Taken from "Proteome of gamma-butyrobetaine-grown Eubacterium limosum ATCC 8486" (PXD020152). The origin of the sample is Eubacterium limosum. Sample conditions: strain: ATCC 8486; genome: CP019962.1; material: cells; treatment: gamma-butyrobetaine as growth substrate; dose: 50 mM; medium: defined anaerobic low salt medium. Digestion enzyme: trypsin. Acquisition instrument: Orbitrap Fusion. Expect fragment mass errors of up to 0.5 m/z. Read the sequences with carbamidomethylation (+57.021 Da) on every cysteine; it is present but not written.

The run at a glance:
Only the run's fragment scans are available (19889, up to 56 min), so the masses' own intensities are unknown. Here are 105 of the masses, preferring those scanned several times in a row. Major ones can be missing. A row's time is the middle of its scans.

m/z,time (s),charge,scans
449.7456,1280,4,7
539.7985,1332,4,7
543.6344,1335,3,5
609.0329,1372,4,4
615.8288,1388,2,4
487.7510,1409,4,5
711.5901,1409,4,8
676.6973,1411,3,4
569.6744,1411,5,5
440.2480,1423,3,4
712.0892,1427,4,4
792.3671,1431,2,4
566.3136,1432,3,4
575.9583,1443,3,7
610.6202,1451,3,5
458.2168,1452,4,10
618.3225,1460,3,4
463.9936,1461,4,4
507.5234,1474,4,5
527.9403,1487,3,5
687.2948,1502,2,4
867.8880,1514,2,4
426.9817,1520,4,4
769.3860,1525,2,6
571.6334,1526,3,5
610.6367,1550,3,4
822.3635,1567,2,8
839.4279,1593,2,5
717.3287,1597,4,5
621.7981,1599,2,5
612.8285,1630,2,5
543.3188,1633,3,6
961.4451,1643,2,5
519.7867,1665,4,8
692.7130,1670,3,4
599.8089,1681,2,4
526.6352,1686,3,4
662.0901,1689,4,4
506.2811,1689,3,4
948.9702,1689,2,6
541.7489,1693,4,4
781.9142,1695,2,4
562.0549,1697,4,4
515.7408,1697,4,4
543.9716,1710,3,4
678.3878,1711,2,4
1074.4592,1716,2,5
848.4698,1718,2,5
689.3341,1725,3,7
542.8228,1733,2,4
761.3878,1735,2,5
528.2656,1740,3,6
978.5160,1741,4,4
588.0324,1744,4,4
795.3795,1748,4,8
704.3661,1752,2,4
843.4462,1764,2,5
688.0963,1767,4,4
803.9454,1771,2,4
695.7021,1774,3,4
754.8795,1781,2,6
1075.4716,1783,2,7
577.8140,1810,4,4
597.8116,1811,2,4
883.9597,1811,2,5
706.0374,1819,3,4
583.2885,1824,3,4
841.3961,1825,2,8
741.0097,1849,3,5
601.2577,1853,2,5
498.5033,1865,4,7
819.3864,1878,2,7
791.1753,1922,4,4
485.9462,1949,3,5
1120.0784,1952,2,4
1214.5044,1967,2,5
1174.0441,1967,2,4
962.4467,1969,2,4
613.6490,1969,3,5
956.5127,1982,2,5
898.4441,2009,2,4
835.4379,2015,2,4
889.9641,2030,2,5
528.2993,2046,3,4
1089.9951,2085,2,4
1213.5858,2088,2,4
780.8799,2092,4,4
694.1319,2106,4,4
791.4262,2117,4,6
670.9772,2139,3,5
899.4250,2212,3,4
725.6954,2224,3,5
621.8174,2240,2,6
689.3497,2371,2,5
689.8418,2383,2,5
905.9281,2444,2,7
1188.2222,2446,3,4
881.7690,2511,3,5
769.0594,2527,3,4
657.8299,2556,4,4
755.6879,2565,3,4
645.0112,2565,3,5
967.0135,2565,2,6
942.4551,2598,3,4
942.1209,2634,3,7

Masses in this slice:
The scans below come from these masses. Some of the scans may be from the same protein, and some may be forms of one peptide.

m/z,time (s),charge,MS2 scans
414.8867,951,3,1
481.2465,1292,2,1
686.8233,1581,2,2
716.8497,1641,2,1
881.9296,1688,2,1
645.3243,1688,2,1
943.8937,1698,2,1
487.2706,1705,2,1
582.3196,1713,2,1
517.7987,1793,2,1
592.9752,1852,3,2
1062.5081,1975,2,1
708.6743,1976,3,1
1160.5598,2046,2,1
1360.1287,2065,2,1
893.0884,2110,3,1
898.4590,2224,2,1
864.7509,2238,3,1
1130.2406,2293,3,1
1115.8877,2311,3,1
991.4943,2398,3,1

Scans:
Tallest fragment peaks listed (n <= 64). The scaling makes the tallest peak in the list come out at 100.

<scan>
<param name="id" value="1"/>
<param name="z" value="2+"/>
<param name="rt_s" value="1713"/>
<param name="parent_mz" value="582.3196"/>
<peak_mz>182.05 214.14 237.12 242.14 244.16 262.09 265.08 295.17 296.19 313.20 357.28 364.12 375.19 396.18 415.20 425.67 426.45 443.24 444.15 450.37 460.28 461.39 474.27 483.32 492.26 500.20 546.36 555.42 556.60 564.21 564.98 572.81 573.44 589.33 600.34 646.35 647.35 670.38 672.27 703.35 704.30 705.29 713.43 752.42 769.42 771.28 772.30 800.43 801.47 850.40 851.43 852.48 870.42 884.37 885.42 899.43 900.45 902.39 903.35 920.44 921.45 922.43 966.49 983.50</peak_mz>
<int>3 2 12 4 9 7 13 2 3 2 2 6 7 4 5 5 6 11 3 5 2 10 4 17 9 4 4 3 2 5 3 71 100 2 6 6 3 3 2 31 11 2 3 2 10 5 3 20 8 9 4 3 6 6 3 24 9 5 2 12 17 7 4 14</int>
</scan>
Marked peaks: precursor-H2O^2 = 573.44 | y8 = 899.43 | y7 = 800.43 | b2 = 265.08 | a2 = 237.12 | b8 = 920.44 | y8+i = 900.45 | y2 = 244.16 | y7+i = 801.47 | y5 = 600.34 | b3 = 364.12 | b5 = 564.21 | b8-H2O = 902.39 | b5-H2O = 546.36 | y6 = 713.43
Potential peptides:
1) TYVSLDQIPK | 95%

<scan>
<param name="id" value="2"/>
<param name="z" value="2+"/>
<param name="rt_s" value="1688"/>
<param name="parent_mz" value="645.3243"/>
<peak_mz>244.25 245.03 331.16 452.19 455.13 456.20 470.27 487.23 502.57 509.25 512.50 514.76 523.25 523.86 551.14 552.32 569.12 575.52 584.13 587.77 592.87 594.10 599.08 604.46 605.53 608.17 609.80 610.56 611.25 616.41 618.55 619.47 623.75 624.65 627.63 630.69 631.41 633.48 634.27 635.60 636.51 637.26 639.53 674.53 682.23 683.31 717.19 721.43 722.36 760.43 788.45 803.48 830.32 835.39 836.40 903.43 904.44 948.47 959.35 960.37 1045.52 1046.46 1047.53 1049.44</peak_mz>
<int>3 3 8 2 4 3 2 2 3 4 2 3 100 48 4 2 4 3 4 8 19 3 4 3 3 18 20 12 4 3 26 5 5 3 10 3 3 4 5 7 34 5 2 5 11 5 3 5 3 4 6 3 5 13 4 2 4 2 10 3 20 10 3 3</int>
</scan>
Marked peaks: y10^2 = 523.25 | precursor-H2O^2 = 636.51 | y10 = 1045.52 | y6 = 608.17 | y8 = 835.39 | b6 = 682.23 | b10 = 1046.46 | b9 = 959.35 | y3 = 331.16 | y11^2 = 587.77 | b6+i = 683.31 | b5 = 569.12 | b4 = 455.13 | y8+i = 836.40 | b9+i = 960.37 | b10+i = 1047.53 | b2 = 245.03 | y2 = 244.25 | y9 = 948.47
Potential peptides:
1) DEPINIGGYSPK | 99%

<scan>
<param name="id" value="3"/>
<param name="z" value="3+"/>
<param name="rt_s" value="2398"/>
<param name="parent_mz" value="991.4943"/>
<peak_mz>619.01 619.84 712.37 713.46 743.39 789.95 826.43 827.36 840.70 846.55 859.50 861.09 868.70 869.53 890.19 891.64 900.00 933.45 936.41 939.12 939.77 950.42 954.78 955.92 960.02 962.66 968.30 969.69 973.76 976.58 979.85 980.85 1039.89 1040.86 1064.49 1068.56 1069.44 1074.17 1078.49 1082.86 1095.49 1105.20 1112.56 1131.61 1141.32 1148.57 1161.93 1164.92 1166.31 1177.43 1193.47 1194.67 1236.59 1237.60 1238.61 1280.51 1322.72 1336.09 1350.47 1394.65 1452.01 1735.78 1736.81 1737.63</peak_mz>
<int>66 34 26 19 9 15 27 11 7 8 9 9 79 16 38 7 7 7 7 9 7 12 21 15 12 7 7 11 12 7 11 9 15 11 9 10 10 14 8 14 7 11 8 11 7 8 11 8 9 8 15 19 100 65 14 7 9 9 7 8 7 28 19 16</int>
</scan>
Marked peaks: y12 or b22^2 = 1236.59 | b15^2 = 868.70 | y12^2 = 619.01 | y17^2 = 890.19 | y8 = 826.43 | y7 = 712.37 | y18^2 = 954.78 | b10 = 1194.67 | y15^2 = 789.95 | y20^2 = 1039.89 | b19^2 = 1074.17 | y8+i = 827.36 | y10 = 1068.56 | y25^2 = 1336.09 | b10-NH3 = 1177.43 | b12 = 1394.65 | y22^2 = 1164.92
Potential peptides:
1) N[Deamidated]WITESYVAETVDNIPAELNPNPLGSK | 25%
2) NWITESYVAETVDN[Deamidated]IPAELNPNPLGSK | 15%
3) NWITESYVAETVDNIPAELNPNPLGSK via the M+1 peak | 15%

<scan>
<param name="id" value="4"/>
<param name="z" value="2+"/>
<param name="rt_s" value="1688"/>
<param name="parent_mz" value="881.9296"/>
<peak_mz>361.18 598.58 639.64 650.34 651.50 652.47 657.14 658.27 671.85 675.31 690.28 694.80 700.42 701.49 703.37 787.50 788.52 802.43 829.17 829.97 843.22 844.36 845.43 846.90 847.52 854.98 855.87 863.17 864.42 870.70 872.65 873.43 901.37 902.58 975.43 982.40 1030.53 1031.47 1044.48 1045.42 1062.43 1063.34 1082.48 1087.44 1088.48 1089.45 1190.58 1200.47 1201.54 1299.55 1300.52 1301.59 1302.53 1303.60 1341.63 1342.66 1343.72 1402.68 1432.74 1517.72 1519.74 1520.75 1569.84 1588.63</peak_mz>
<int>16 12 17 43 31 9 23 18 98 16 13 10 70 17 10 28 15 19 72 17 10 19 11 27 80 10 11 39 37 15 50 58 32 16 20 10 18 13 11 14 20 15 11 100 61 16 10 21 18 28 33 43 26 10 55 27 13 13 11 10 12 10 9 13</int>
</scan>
Marked peaks: y10 = 1087.44 | y6 = 700.42 | y10+i = 1088.48 | precursor-H2O^2 = 872.65 | y12 = 1301.59 | y8 = 901.37 | y7 = 787.50 | y12+i = 1302.53 | b6-H2O = 657.14 | y11 = 1200.47 | b10 = 1062.43 | b9 = 975.43 | b8-NH3 = 844.36 | y9 = 1030.53 | y11+i = 1201.54 | y6+i = 701.49 | b6 = 675.31 | y3 = 361.18 | y7+i = 788.52 | b10+i = 1063.34 | b10-NH3 = 1045.42 | y9+i = 1031.47 | y14 = 1519.74 | b8-NH3+i = 845.43 | b10-H2O = 1044.48 | y13 = 1432.74 | y14+i = 1520.75 | b8-H2O = 843.22
Potential peptides:
1) NQSMTLGENSPIESVR via the M+1 peak | 99%

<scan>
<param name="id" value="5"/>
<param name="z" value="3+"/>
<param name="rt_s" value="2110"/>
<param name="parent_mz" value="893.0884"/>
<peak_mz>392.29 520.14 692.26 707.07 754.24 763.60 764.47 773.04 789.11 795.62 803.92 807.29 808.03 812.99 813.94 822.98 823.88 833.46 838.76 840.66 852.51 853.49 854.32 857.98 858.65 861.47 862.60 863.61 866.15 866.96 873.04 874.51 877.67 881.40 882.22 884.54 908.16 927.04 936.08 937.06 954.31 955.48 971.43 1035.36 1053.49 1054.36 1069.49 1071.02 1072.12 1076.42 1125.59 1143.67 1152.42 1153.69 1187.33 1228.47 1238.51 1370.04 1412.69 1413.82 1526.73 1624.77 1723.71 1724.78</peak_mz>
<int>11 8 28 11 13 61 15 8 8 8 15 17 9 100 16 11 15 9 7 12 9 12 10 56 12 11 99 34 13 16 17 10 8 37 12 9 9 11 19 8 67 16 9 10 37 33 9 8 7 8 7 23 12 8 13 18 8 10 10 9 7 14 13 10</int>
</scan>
Marked peaks: b16^2 = 812.99 | b17^2 = 862.60 | y9 = 954.31 | b15^2 = 763.60 | y16^2 = 857.98 | y10 = 1053.49 | y7 = 692.26 | b22^2 or y22-H2O^2 = 1143.67 | b18^2 = 936.08 | b24-H2O^2 = 1228.47 | y8 = 807.29 | y9+i = 955.48 | b16-H2O^2 = 803.92 | b16 = 1624.77 | b17 = 1723.71 | b23^2 = 1187.33 | b17-H2O^2 = 853.49 | y11 = 1152.42 | b9 = 861.47 | b14^2 = 707.07 | b18-H2O^2 = 927.04 | y4 = 392.29 | b17+i = 1724.78 | b14 = 1412.69 | y10-H2O = 1035.36 | b14+i = 1413.82 | a9 = 833.46 | y8-H2O = 789.11
Potential peptides:
1) TSGQSSLSLTDDGYLVVFDN[Deamidated]GQSTGK | 85%

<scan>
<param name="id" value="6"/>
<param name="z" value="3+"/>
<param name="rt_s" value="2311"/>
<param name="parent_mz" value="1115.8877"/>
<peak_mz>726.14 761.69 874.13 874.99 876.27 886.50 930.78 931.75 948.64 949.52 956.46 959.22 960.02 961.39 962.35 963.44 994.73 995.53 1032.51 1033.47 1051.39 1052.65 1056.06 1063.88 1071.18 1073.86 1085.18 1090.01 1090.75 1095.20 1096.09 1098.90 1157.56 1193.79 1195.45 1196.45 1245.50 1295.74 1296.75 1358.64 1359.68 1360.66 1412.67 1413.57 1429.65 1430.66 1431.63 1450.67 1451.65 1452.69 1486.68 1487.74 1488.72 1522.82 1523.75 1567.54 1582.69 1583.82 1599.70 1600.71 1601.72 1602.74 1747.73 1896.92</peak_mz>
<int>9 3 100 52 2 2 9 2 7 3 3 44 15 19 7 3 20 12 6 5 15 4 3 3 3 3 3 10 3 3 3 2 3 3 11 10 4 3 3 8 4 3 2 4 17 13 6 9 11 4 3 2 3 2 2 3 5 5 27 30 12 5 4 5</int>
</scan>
Marked peaks: y17^2 = 874.13 | y19^2 = 959.22 | b32^2 = 1600.71 | b16 = 1599.70 | y20^2 = 994.73 | y9 = 961.39 | b14 = 1429.65 | y21^2 = 1051.39 | b14+i = 1430.66 | y11 = 1195.45 | y14 = 1450.67 | y14^2 = 726.14 | y18^2 = 930.78 | b13 = 1358.64 | y9+i = 962.35 | b19^2 = 948.64 | y10 = 1032.51 | b16-NH3+i = 1583.82 | b16-NH3 = 1582.69 | b13+i = 1359.68 | b12 = 1245.50 | y26^2 = 1295.74 | b9 = 956.46 | b15 = 1486.68 | b23^2 = 1157.56 | b14-NH3 = 1412.67 | b15+i = 1487.74
Potential peptides:
1) NVSDLNLAESAMLAGLPQAPSAYAPNANFEAAK | 90%

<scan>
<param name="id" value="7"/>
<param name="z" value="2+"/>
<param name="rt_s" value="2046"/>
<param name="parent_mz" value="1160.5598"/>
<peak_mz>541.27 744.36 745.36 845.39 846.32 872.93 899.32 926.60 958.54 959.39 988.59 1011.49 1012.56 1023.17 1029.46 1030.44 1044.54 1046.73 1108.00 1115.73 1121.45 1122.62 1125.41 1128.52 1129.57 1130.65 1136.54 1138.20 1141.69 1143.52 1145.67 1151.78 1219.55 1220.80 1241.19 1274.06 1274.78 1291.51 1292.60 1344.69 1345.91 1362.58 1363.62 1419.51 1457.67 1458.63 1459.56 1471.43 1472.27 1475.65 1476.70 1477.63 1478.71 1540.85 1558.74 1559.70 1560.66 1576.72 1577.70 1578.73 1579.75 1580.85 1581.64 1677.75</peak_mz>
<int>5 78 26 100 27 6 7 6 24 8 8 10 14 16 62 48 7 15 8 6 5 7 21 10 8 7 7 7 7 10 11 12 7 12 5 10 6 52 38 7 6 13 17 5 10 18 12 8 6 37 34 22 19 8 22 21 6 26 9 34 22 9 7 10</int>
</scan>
Marked peaks: y8 = 845.39 | y7 = 744.36 | y10 or b9 = 1029.46 | y12 or b11 = 1291.51 | b13 = 1475.65 | b13+i = 1476.70 | y14 = 1578.73 | y8+i = 846.32 | y7+i = 745.36 | b14 = 1576.72 | y9 = 958.54 | y14+i = 1579.75 | b14-H2O = 1558.74 | b13-NH3 = 1458.63 | y19^2 = 1046.73 | b12 = 1362.58 | precursor-H2O^2 = 1151.78 | b13-NH3+i = 1459.56 | y11 = 1128.52 | b9-H2O or y10-H2O = 1011.49 | b13-H2O = 1457.67 | y15 = 1677.75 | b14+i = 1577.70 | y11+i = 1129.57 | y9+i = 959.39 | b12-H2O = 1344.69
Potential peptides:
1) LDQN[Deamidated]GNVTWYVALTPEQADGK | 75%
2) LDQNGN[Deamidated]VTWYVALTPEQADGK | 15%

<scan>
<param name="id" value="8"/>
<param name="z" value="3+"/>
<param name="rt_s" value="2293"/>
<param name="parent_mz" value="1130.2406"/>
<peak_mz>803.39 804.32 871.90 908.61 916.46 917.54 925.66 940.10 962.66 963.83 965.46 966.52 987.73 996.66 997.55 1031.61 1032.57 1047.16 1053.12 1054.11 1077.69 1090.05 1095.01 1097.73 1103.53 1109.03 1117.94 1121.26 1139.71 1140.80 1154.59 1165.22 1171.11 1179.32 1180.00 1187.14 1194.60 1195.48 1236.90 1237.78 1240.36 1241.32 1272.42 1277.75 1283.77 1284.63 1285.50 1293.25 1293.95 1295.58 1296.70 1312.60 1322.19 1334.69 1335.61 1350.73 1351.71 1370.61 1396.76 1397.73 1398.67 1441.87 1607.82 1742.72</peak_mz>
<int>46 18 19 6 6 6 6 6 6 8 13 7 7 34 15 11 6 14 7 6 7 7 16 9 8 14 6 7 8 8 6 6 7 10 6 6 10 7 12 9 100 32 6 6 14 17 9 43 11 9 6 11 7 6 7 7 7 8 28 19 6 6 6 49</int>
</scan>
Marked peaks: y7 = 803.39 | b24^2 = 1293.25 | y18^2 = 996.66 | b13 = 1396.76 | b13+i = 1397.73 | y7+i = 804.32 | b20^2 = 1047.16 | b12 = 1283.77 | y20-NH3^2 or y20-H2O^2 = 1109.03 | b23^2 = 1236.90 | y24^2 = 1312.60 | y9 = 1031.61 | b22^2 = 1179.32 | y10 = 1194.60 | b21^2 = 1097.73 | y11 = 1295.58 | y25^2 = 1370.61 | y19^2 = 1053.12 | y10+i = 1195.48 | y11+i = 1296.70 | b11 = 1154.59 | y9+i = 1032.57 | b27^2 = 1441.87 | b17^2 = 925.66
Potential peptides:
1) IVHISVN[Deamidated]GYAVEIPLNEDGATYDIPSLTTER via the M+1 peak | 90%

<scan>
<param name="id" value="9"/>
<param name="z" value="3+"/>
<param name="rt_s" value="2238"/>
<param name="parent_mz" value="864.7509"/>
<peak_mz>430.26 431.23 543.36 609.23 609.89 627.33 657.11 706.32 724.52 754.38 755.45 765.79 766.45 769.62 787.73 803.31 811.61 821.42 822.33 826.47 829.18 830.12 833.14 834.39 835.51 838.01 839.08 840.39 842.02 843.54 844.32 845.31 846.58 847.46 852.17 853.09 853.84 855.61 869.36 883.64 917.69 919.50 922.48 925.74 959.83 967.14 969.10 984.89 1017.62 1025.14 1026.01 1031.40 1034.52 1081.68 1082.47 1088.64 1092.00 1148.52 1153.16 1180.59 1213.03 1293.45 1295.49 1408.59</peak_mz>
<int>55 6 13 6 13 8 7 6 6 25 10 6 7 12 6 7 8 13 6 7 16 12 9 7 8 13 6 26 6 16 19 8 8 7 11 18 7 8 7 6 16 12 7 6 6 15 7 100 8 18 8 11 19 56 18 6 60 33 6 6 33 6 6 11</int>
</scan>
Marked peaks: b19^2 = 1081.68 | y4 = 430.26 | b6 = 754.38 | b18^2 = 1025.14 | y16-H2O^2 = 853.09 | y5 = 543.36 | y7 = 821.42 | y17^2 = 919.50 | b6+i = 755.45 | a5 = 627.33 | b15^2 = 835.51 | y9-H2O = 1017.62 | y8 = 922.48 | b15-H2O^2 = 826.47 | y18^2 = 969.10 | b7 = 869.36 | b10 = 1180.59 | y4+i = 431.23 | y7+i = 822.33
Potential peptides:
1) YSYQIVDPDVSTMGLTDYLPGTR via the M+1 peak | 99%

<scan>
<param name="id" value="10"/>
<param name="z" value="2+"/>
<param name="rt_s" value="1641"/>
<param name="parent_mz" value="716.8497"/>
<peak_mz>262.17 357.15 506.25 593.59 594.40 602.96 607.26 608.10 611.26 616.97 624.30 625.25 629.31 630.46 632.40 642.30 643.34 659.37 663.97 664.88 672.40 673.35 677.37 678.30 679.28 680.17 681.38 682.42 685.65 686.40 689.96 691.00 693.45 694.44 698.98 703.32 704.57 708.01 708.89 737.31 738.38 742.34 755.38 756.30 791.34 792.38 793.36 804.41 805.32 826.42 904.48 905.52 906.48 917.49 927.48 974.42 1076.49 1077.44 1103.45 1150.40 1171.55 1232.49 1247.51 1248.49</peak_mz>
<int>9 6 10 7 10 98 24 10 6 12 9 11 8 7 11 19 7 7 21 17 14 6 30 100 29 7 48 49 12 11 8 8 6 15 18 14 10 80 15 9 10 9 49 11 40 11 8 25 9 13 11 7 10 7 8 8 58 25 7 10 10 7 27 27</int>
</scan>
Marked peaks: y6 = 678.30 | y11^2 = 602.96 | precursor-H2O^2 = 708.01 | y10 = 1076.49 | b7 = 755.38 | y7 = 791.34 | y6+i = 679.28 | y10+i = 1077.44 | y5 = 607.26 | b6 = 642.30 | b8 = 826.42 | y8 = 904.48 | y7+i = 792.38 | b6-NH3 = 625.25 | b7+i = 756.30 | y4 = 506.25 | b11 = 1171.55 | y5+i = 608.10 | b7-NH3 = 738.38 | b7-H2O = 737.31 | b6-H2O = 624.30 | y2 = 262.17 | b9 = 927.48 | b6+i = 643.34 | y12^2 = 659.37 | y8+i = 905.52 | b3 = 357.15
Potential peptides:
1) DLQN[Deamidated]GLIATEDSR | 98%

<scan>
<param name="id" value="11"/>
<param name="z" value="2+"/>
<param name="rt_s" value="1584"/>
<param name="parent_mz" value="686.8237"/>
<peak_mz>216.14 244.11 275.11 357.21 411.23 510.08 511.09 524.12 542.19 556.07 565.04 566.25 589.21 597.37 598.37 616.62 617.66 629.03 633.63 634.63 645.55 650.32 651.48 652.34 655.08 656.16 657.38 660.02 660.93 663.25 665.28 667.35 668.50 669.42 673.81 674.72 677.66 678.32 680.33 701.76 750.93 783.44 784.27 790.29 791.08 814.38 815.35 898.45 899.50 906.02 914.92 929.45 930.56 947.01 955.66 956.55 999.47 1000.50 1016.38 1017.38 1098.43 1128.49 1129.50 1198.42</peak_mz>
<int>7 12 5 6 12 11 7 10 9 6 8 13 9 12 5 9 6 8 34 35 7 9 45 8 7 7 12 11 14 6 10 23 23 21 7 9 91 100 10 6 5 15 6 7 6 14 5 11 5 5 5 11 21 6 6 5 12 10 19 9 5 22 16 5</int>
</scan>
Marked peaks: precursor-H2O^2 = 677.66 | y5 = 667.35 | y8 = 1016.38 | y9 = 1129.50 | y6 = 814.38 | y4 = 566.25 | y8-NH3 = 999.47 | b2 = 244.11 | y7 = 929.45 | y5-NH3 = 650.32 | b5-NH3 = 542.19 | y8+i = 1017.38 | b7-NH3 = 790.29 | a2 = 216.14 | b3 = 357.21 | y6+i = 815.35 | b9 = 1098.43 | a10 = 1198.42 | y2 = 275.11
Potential peptides:
1) QDISDFTYQQK | 99%

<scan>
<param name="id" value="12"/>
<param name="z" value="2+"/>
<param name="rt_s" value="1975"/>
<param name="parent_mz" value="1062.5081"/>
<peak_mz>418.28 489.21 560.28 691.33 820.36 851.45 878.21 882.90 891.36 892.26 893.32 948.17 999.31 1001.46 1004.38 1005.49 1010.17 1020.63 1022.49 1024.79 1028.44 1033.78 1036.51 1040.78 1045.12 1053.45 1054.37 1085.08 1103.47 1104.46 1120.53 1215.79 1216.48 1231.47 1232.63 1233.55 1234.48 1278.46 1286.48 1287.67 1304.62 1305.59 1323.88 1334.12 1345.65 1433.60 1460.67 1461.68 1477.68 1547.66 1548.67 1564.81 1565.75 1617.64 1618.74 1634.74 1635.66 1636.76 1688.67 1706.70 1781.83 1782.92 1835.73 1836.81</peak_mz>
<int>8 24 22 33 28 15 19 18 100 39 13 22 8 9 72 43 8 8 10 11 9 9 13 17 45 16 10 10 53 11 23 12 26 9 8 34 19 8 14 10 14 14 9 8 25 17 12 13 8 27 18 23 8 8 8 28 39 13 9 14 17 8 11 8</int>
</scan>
Marked peaks: y8 = 891.36 | y9 = 1004.38 | y10 = 1103.47 | y9+i = 1005.49 | b15 = 1635.66 | y8+i = 892.26 | b11 = 1233.55 | y6 = 691.33 | y7 = 820.36 | y15 = 1634.74 | y14 = 1547.66 | b11-NH3 = 1216.48 | y12 = 1345.65 | y4 = 489.21 | b10 = 1120.53 | b14 = 1564.81 | y5 or b5-NH3 = 560.28 | y17^2 = 948.17 | b11+i = 1234.48 | y14+i = 1548.67 | b13 = 1433.60 | y16 = 1781.83 | precursor-H2O^2 = 1053.45 | b12+i = 1305.59 | b16 = 1706.70 | b12 = 1304.62 | b15+i = 1636.76 | b8 = 893.32 | y13+i = 1461.68 | y13 = 1460.67 | b17 = 1835.73 | y10+i = 1104.46 | y11 = 1231.47 | b16-H2O = 1688.67 | b14+i = 1565.75 | b17+i = 1836.81 | y3 = 418.28 | y16+i = 1782.92 | y11+i = 1232.63
Potential peptides:
1) TQIFSSDNQVIAEMAAENR | 99%

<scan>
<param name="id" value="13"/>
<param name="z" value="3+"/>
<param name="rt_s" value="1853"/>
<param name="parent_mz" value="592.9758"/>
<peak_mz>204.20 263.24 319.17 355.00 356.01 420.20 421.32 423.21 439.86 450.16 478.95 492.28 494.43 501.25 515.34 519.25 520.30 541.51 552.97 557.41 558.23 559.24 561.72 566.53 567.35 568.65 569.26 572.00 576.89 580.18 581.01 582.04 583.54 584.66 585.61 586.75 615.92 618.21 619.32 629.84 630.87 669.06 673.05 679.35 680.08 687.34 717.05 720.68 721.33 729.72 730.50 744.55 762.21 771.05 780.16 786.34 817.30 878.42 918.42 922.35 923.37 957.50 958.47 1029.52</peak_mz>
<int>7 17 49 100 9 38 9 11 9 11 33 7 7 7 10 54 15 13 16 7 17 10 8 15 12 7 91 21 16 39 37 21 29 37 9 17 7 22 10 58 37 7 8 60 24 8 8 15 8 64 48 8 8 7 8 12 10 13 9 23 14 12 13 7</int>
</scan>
Marked peaks: b13^2 = 729.72 | b12^2 = 679.35 | b11^2 = 629.84 | y5 = 519.25 | y3 = 319.17 | b10^2 = 580.18 | y4 = 420.20 | y6 = 618.21 | b5 = 558.23 | y5+i = 520.30 | y8 = 878.42 | b7 = 786.34 | b8^2 = 450.16 | y6+i = 619.32 | y8^2 = 439.86 | y4+i = 421.32 | b6 = 687.34 | y5-H2O = 501.25 | y2 = 204.20
Potential peptides:
1) KIDSNEVLEMVVTN[Deamidated]GK | 95%

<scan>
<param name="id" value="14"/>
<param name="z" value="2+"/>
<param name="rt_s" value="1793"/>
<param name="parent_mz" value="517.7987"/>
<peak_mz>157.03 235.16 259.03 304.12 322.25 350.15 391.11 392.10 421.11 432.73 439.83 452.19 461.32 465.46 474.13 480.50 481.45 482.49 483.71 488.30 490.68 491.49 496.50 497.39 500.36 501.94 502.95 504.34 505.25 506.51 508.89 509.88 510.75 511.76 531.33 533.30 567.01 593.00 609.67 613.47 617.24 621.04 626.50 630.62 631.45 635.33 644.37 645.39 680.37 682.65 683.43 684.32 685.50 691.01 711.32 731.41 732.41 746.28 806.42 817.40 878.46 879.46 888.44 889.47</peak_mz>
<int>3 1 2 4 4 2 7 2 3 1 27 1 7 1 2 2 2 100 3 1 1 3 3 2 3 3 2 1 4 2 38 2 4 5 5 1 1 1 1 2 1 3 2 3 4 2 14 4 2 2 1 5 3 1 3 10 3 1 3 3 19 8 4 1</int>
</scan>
Marked peaks: precursor-H2O^2 = 508.89 | y8^2 = 439.83 | y8 = 878.46 | y6 = 644.37 | y7 = 731.41 | y8+i = 879.46 | b4 = 391.11 | y6+i = 645.39 | b3 = 304.12 | b9 = 888.44 | y7+i = 732.41 | b2 = 157.03 | b4+i = 392.10 | b9+i = 889.47
Potential peptides:
1) GVFSPSSIIK | 99%

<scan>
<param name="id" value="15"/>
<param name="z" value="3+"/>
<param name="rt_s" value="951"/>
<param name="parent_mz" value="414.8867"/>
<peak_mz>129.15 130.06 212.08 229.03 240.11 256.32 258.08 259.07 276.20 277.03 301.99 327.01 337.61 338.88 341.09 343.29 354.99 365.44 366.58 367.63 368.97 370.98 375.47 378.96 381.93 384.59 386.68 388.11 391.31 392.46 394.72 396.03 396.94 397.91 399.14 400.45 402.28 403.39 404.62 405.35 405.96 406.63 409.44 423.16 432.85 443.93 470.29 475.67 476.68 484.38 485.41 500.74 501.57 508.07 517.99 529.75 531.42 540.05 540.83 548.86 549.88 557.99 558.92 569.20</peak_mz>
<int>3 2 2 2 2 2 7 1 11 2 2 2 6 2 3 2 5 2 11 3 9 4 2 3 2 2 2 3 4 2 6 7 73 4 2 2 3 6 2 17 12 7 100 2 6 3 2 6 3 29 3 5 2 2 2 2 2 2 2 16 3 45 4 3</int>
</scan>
Marked peaks: y9^2 = 557.99 | b8^2 = 484.38 | y3 = 405.35 | b9^2 or y9-H2O^2 = 548.86 | y2 = 276.20 | b5 = 569.20
Potential peptides:
1) KNNPDRLEEK | 99%

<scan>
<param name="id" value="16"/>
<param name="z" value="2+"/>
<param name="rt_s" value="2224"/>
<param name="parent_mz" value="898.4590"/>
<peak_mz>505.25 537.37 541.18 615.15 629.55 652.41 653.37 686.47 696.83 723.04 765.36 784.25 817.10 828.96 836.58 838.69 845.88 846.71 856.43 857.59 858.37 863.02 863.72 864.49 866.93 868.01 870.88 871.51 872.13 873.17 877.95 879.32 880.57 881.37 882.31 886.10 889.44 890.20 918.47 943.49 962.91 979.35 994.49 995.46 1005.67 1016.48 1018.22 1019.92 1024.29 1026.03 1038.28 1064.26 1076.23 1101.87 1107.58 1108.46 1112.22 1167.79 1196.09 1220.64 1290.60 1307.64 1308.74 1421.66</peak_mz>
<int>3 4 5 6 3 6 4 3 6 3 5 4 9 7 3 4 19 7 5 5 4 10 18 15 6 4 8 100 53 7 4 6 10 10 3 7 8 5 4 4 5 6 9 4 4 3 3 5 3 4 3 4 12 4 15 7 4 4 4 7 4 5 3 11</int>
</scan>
Marked peaks: y15-H2O^2 = 845.88 | y9 = 1107.58 | y12 = 1421.66 | y8 = 994.49 | y9+i = 1108.46 | y10 = 1220.64 | y5 = 652.41 | y11 = 1307.64 | y6 = 765.36 | y8+i = 995.46 | y4 = 537.37 | y11+i = 1308.74
Potential peptides:
1) SSTVNSILDNIDNLYK | 99%

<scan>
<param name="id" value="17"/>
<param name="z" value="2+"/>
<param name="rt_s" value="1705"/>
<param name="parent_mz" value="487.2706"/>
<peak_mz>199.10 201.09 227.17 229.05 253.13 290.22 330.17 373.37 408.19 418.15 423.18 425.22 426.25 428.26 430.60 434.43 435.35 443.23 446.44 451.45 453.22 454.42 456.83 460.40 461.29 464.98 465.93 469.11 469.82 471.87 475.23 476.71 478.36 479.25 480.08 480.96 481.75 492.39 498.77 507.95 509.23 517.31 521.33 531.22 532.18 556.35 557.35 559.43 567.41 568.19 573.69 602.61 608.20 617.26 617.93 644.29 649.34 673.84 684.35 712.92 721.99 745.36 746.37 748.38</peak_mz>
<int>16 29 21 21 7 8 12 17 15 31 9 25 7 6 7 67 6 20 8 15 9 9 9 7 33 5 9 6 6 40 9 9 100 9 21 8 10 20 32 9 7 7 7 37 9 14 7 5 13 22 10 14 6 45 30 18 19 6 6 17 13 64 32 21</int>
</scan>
Marked peaks: precursor-H2O^2 = 478.36 | y6 = 745.36 | y4 = 531.22 | y6+i = 746.37 | y3 = 418.15 | a2 = 201.09 | b4-H2O = 425.22 | b2 = 229.05 | b4 = 443.23 | y5 = 644.29 | y6^2 = 373.37 | b5 = 556.35 | b3 = 330.17 | y4+i = 532.18 | y2 = 290.22 | b4-H2O+i = 426.25 | b5+i = 557.35 | b6 = 684.35
Potential peptides:
1) DITLLQDR | 98%

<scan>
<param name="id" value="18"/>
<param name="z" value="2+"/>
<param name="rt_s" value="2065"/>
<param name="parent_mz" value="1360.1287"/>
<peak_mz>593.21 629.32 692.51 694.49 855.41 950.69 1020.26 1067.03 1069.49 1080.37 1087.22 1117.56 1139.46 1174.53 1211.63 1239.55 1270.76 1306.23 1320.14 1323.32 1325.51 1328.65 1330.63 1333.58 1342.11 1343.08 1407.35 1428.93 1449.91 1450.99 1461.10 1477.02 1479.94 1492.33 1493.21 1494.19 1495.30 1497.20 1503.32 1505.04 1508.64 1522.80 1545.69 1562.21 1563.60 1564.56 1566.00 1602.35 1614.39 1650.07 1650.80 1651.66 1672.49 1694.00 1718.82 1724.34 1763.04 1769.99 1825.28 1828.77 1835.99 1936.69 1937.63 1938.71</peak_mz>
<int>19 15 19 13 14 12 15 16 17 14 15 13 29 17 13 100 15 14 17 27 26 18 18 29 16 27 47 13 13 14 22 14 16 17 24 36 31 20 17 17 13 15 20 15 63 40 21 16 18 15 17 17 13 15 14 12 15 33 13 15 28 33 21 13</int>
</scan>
Marked peaks: y22^2 = 1239.55 | y13 = 1563.60 | y13+i = 1564.56 | y17 = 1936.69 | b11-NH3 = 1139.46 | y16 = 1835.99 | y17+i = 1937.63 | b14 = 1545.69 | y6 = 692.51 | y5 = 593.21 | y14+i = 1651.66 | b10 = 1069.49 | y10 = 1174.53 | y14 = 1650.80 | y7 = 855.41 | y9 = 1117.56 | b6-H2O = 694.49
Potential peptides:
1) QLPEMLATGQSPYEGDFYVTDTEK | 90%

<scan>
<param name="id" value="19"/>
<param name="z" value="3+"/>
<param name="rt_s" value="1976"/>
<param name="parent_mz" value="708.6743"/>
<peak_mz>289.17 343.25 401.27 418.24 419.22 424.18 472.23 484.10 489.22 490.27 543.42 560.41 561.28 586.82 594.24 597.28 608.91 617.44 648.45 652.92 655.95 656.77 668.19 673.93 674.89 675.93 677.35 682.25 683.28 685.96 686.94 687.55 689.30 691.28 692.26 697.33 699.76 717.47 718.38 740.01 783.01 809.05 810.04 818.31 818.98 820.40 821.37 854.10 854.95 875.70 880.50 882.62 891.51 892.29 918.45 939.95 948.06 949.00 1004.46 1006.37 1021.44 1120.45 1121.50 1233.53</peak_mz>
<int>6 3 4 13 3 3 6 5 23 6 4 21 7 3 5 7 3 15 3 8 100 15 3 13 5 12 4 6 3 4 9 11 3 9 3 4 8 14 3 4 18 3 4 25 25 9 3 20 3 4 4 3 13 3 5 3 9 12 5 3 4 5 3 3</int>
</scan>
Same neutral mass as scan 12, in a different charge state and at about the same time. Shared peaks include that scan's b10, b11, y3, y4, y6, y7 and y17^2.
Marked peaks: y15^2 or b15^2 = 818.31 | y4 = 489.22 | y5 = 560.41 | b16^2 = 854.10 | b14^2 = 783.01 | b11^2 = 617.44 | b13^2 = 717.47 | y3 = 418.24 | y8 or y16^2 = 891.51 | y17^2 = 948.06 | y7 = 820.40 | y6 = 691.28 | b12^2 = 652.92 | y5+i = 561.28 | y2 = 289.17 | b17^2 = 918.45 | b10 = 1120.45 | b9 = 1021.44 | y6+i = 692.26 | b3 = 343.25 | b11 = 1233.53 | y3+i = 419.22 | b10+i = 1121.50 | y7+i = 821.37
Potential peptides:
1) TQIFSSDNQVIAEMAAENR | 99%

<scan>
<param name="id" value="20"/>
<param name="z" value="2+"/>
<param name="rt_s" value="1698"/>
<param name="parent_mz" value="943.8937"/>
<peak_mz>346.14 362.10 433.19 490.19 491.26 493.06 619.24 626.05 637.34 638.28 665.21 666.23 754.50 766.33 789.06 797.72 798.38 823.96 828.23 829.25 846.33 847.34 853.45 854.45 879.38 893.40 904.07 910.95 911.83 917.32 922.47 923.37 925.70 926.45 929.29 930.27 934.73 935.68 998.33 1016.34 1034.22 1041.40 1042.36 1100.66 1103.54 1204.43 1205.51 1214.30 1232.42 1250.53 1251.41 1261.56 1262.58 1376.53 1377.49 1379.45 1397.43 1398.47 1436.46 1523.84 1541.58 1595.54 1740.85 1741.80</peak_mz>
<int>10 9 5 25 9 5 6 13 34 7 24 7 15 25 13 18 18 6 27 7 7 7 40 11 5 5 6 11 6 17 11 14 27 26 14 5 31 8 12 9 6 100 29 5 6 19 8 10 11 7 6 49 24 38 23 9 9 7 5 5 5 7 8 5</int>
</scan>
Marked peaks: y10 = 1041.40 | y12 = 1261.56 | y8 = 853.45 | y13 = 1376.53 | y6 = 637.34 | precursor-H2O^2 = 934.73 | y10+i = 1042.36 | b7-H2O = 828.23 | y5 = 490.19 | y7 = 766.33 | y12+i = 1262.58 | b6-H2O = 665.21 | y13+i = 1377.49 | y11 = 1204.43 | y15^2 = 797.72 | y14^2 = 754.50 | y9-NH3 = 923.37 | b8-H2O = 929.29 | b5 = 626.05 | y15-H2O^2 = 789.06 | y8+i = 854.45 | y9-H2O = 922.47 | b11-H2O = 1232.42 | y3 = 346.14 | b12 = 1397.43 | b9-H2O = 1016.34 | b12-H2O = 1379.45 | y5+i = 491.26 | b3-H2O = 362.10 | y11+i = 1205.51 | b7 = 846.33 | y6+i = 638.28 | b12+i = 1398.47 | b6-H2O+i = 666.23 | b7-H2O+i = 829.25 | b15-NH3 = 1595.54 | b11 = 1250.53 | b11+i = 1251.41 | b9 = 1034.22 | y6-H2O = 619.24 | b8-H2O+i = 930.27 | b13-H2O = 1436.46 | b14 = 1541.58 | y4 = 433.19 | y16^2 = 879.38 | b4-H2O = 493.06
Potential peptides:
1) EYSMDGYTSSEFGSAQK | 99%

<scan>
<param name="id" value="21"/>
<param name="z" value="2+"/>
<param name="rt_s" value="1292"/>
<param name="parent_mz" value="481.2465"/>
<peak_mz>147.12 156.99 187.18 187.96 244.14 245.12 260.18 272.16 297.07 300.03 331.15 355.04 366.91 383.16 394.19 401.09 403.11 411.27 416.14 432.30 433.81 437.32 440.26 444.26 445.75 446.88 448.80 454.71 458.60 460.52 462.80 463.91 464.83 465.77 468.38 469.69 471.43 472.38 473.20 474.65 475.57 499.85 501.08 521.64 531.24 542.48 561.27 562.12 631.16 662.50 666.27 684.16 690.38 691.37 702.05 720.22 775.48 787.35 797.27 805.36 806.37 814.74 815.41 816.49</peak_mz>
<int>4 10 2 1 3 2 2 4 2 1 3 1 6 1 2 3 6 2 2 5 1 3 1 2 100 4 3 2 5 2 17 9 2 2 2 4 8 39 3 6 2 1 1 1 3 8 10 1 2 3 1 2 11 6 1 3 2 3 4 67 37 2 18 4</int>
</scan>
Marked peaks: y7 = 805.36 | precursor-H2O^2 = 472.38 | y7+i = 806.37 | b8 = 815.41 | y6 = 690.38 | y5 = 561.27 | b2 = 156.99 | y6+i = 691.37 | y4 = 432.30 | b3 = 272.16 | b8+i = 816.49 | y1 = 147.12 | a3 = 244.14 | y3 = 331.15 | b4 = 401.09 | y2 = 260.18 | y5+i = 562.12
Potential peptides:
1) GVDEETAIK | 99%

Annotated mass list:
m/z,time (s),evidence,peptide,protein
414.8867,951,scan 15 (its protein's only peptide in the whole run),KNNPDRLEEK,rpmG (rests on one peptide)
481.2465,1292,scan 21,GVDEETAIK,Penicillin-binding protein 1A (A0ABT5UKU9)
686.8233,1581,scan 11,QDISDFTYQQK,Penicillin-binding protein 1A (A0ABT5UKU9)
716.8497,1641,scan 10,DLQN[Deamidated]GLIATEDSR,Penicillin-binding protein 1A (A0ABT5UKU9)
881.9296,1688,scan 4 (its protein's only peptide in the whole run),NQSMTLGENSPIESVR via the M+1 peak,GTP pyrophosphokinase (A0AAC9W2Y9) (rests on one peptide)
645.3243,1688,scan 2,DEPINIGGYSPK,Penicillin-binding protein 1A (A0ABT5UKU9)
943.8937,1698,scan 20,EYSMDGYTSSEFGSAQK,Aryl-sulfate sulfotransferase (A0AAC9QRS9)
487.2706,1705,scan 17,DITLLQDR,Aryl-sulfate sulfotransferase (A0AAC9QRS9)
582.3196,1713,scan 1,TYVSLDQIPK,Penicillin-binding protein 1A (A0ABT5UKU9)
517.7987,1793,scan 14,GVFSPSSIIK,Penicillin-binding protein 1A (A0ABT5UKU9)
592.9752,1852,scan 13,KIDSNEVLEMVVTN[Deamidated]GK,Aryl-sulfate sulfotransferase (A0AAC9QRS9)
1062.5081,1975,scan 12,TQIFSSDNQVIAEMAAENR,Penicillin-binding protein 1A (A0ABT5UKU9)
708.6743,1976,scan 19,TQIFSSDNQVIAEMAAENR,Penicillin-binding protein 1A (A0ABT5UKU9)
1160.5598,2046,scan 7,LDQN[Deamidated]GNVTWYVALTPEQADGK (site uncertain),Aryl-sulfate sulfotransferase (A0AAC9QRS9)
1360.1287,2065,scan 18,QLPEMLATGQSPYEGDFYVTDTEK,Aryl-sulfate sulfotransferase (A0AAC9QRS9)
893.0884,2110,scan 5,TSGQSSLSLTDDGYLVVFDN[Deamidated]GQSTGK,Aryl-sulfate sulfotransferase (A0AAC9QRS9)
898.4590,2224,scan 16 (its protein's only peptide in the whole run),SSTVNSILDNIDNLYK,GTP pyrophosphokinase (A0AAC9W2Y9) (rests on one peptide)
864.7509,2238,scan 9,YSYQIVDPDVSTMGLTDYLPGTR via the M+1 peak,Aryl-sulfate sulfotransferase (A0AAC9QRS9)
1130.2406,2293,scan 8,IVHISVN[Deamidated]GYAVEIPLNEDGATYDIPSLTTER via the M+1 peak,Aryl-sulfate sulfotransferase (A0AAC9QRS9)
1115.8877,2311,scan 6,NVSDLNLAESAMLAGLPQAPSAYAPNANFEAAK,Penicillin-binding protein 1A (A0ABT5UKU9)
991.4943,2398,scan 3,N[Deamidated]WITESYVAETVDNIPAELNPNPLGSK (only a guess),"Aryl-sulfate sulfotransferase (A0AAC9QRS9), if the peptide is right"

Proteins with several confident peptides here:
- Scans 1, 2, 6, 10, 11, 12, 14, 19 and 21: 8 peptides of Penicillin-binding protein 1A (PTZ04_04580, A0ABT5UKU9). These scans cover residues 56-66, 69-110, 215-247, 318-326 and 418-439 of its 723 residues.
- Scans 4 and 16: 2 peptides of GTP pyrophosphokinase (B2M23_07935, A0AAC9W2Y9). These scans cover residues 29-44 and 220-235 of its 279 residues.
- Scans 5, 7, 8, 9, 13, 17, 18 and 20: 8 peptides of Aryl-sulfate sulfotransferase (B2M23_02440, A0AAC9QRS9). These scans cover residues 32-70, 103-118, 131-154, 160-180, 197-219, 393-418 and 438-454 of its 509 residues. Scan 3 may belong here too.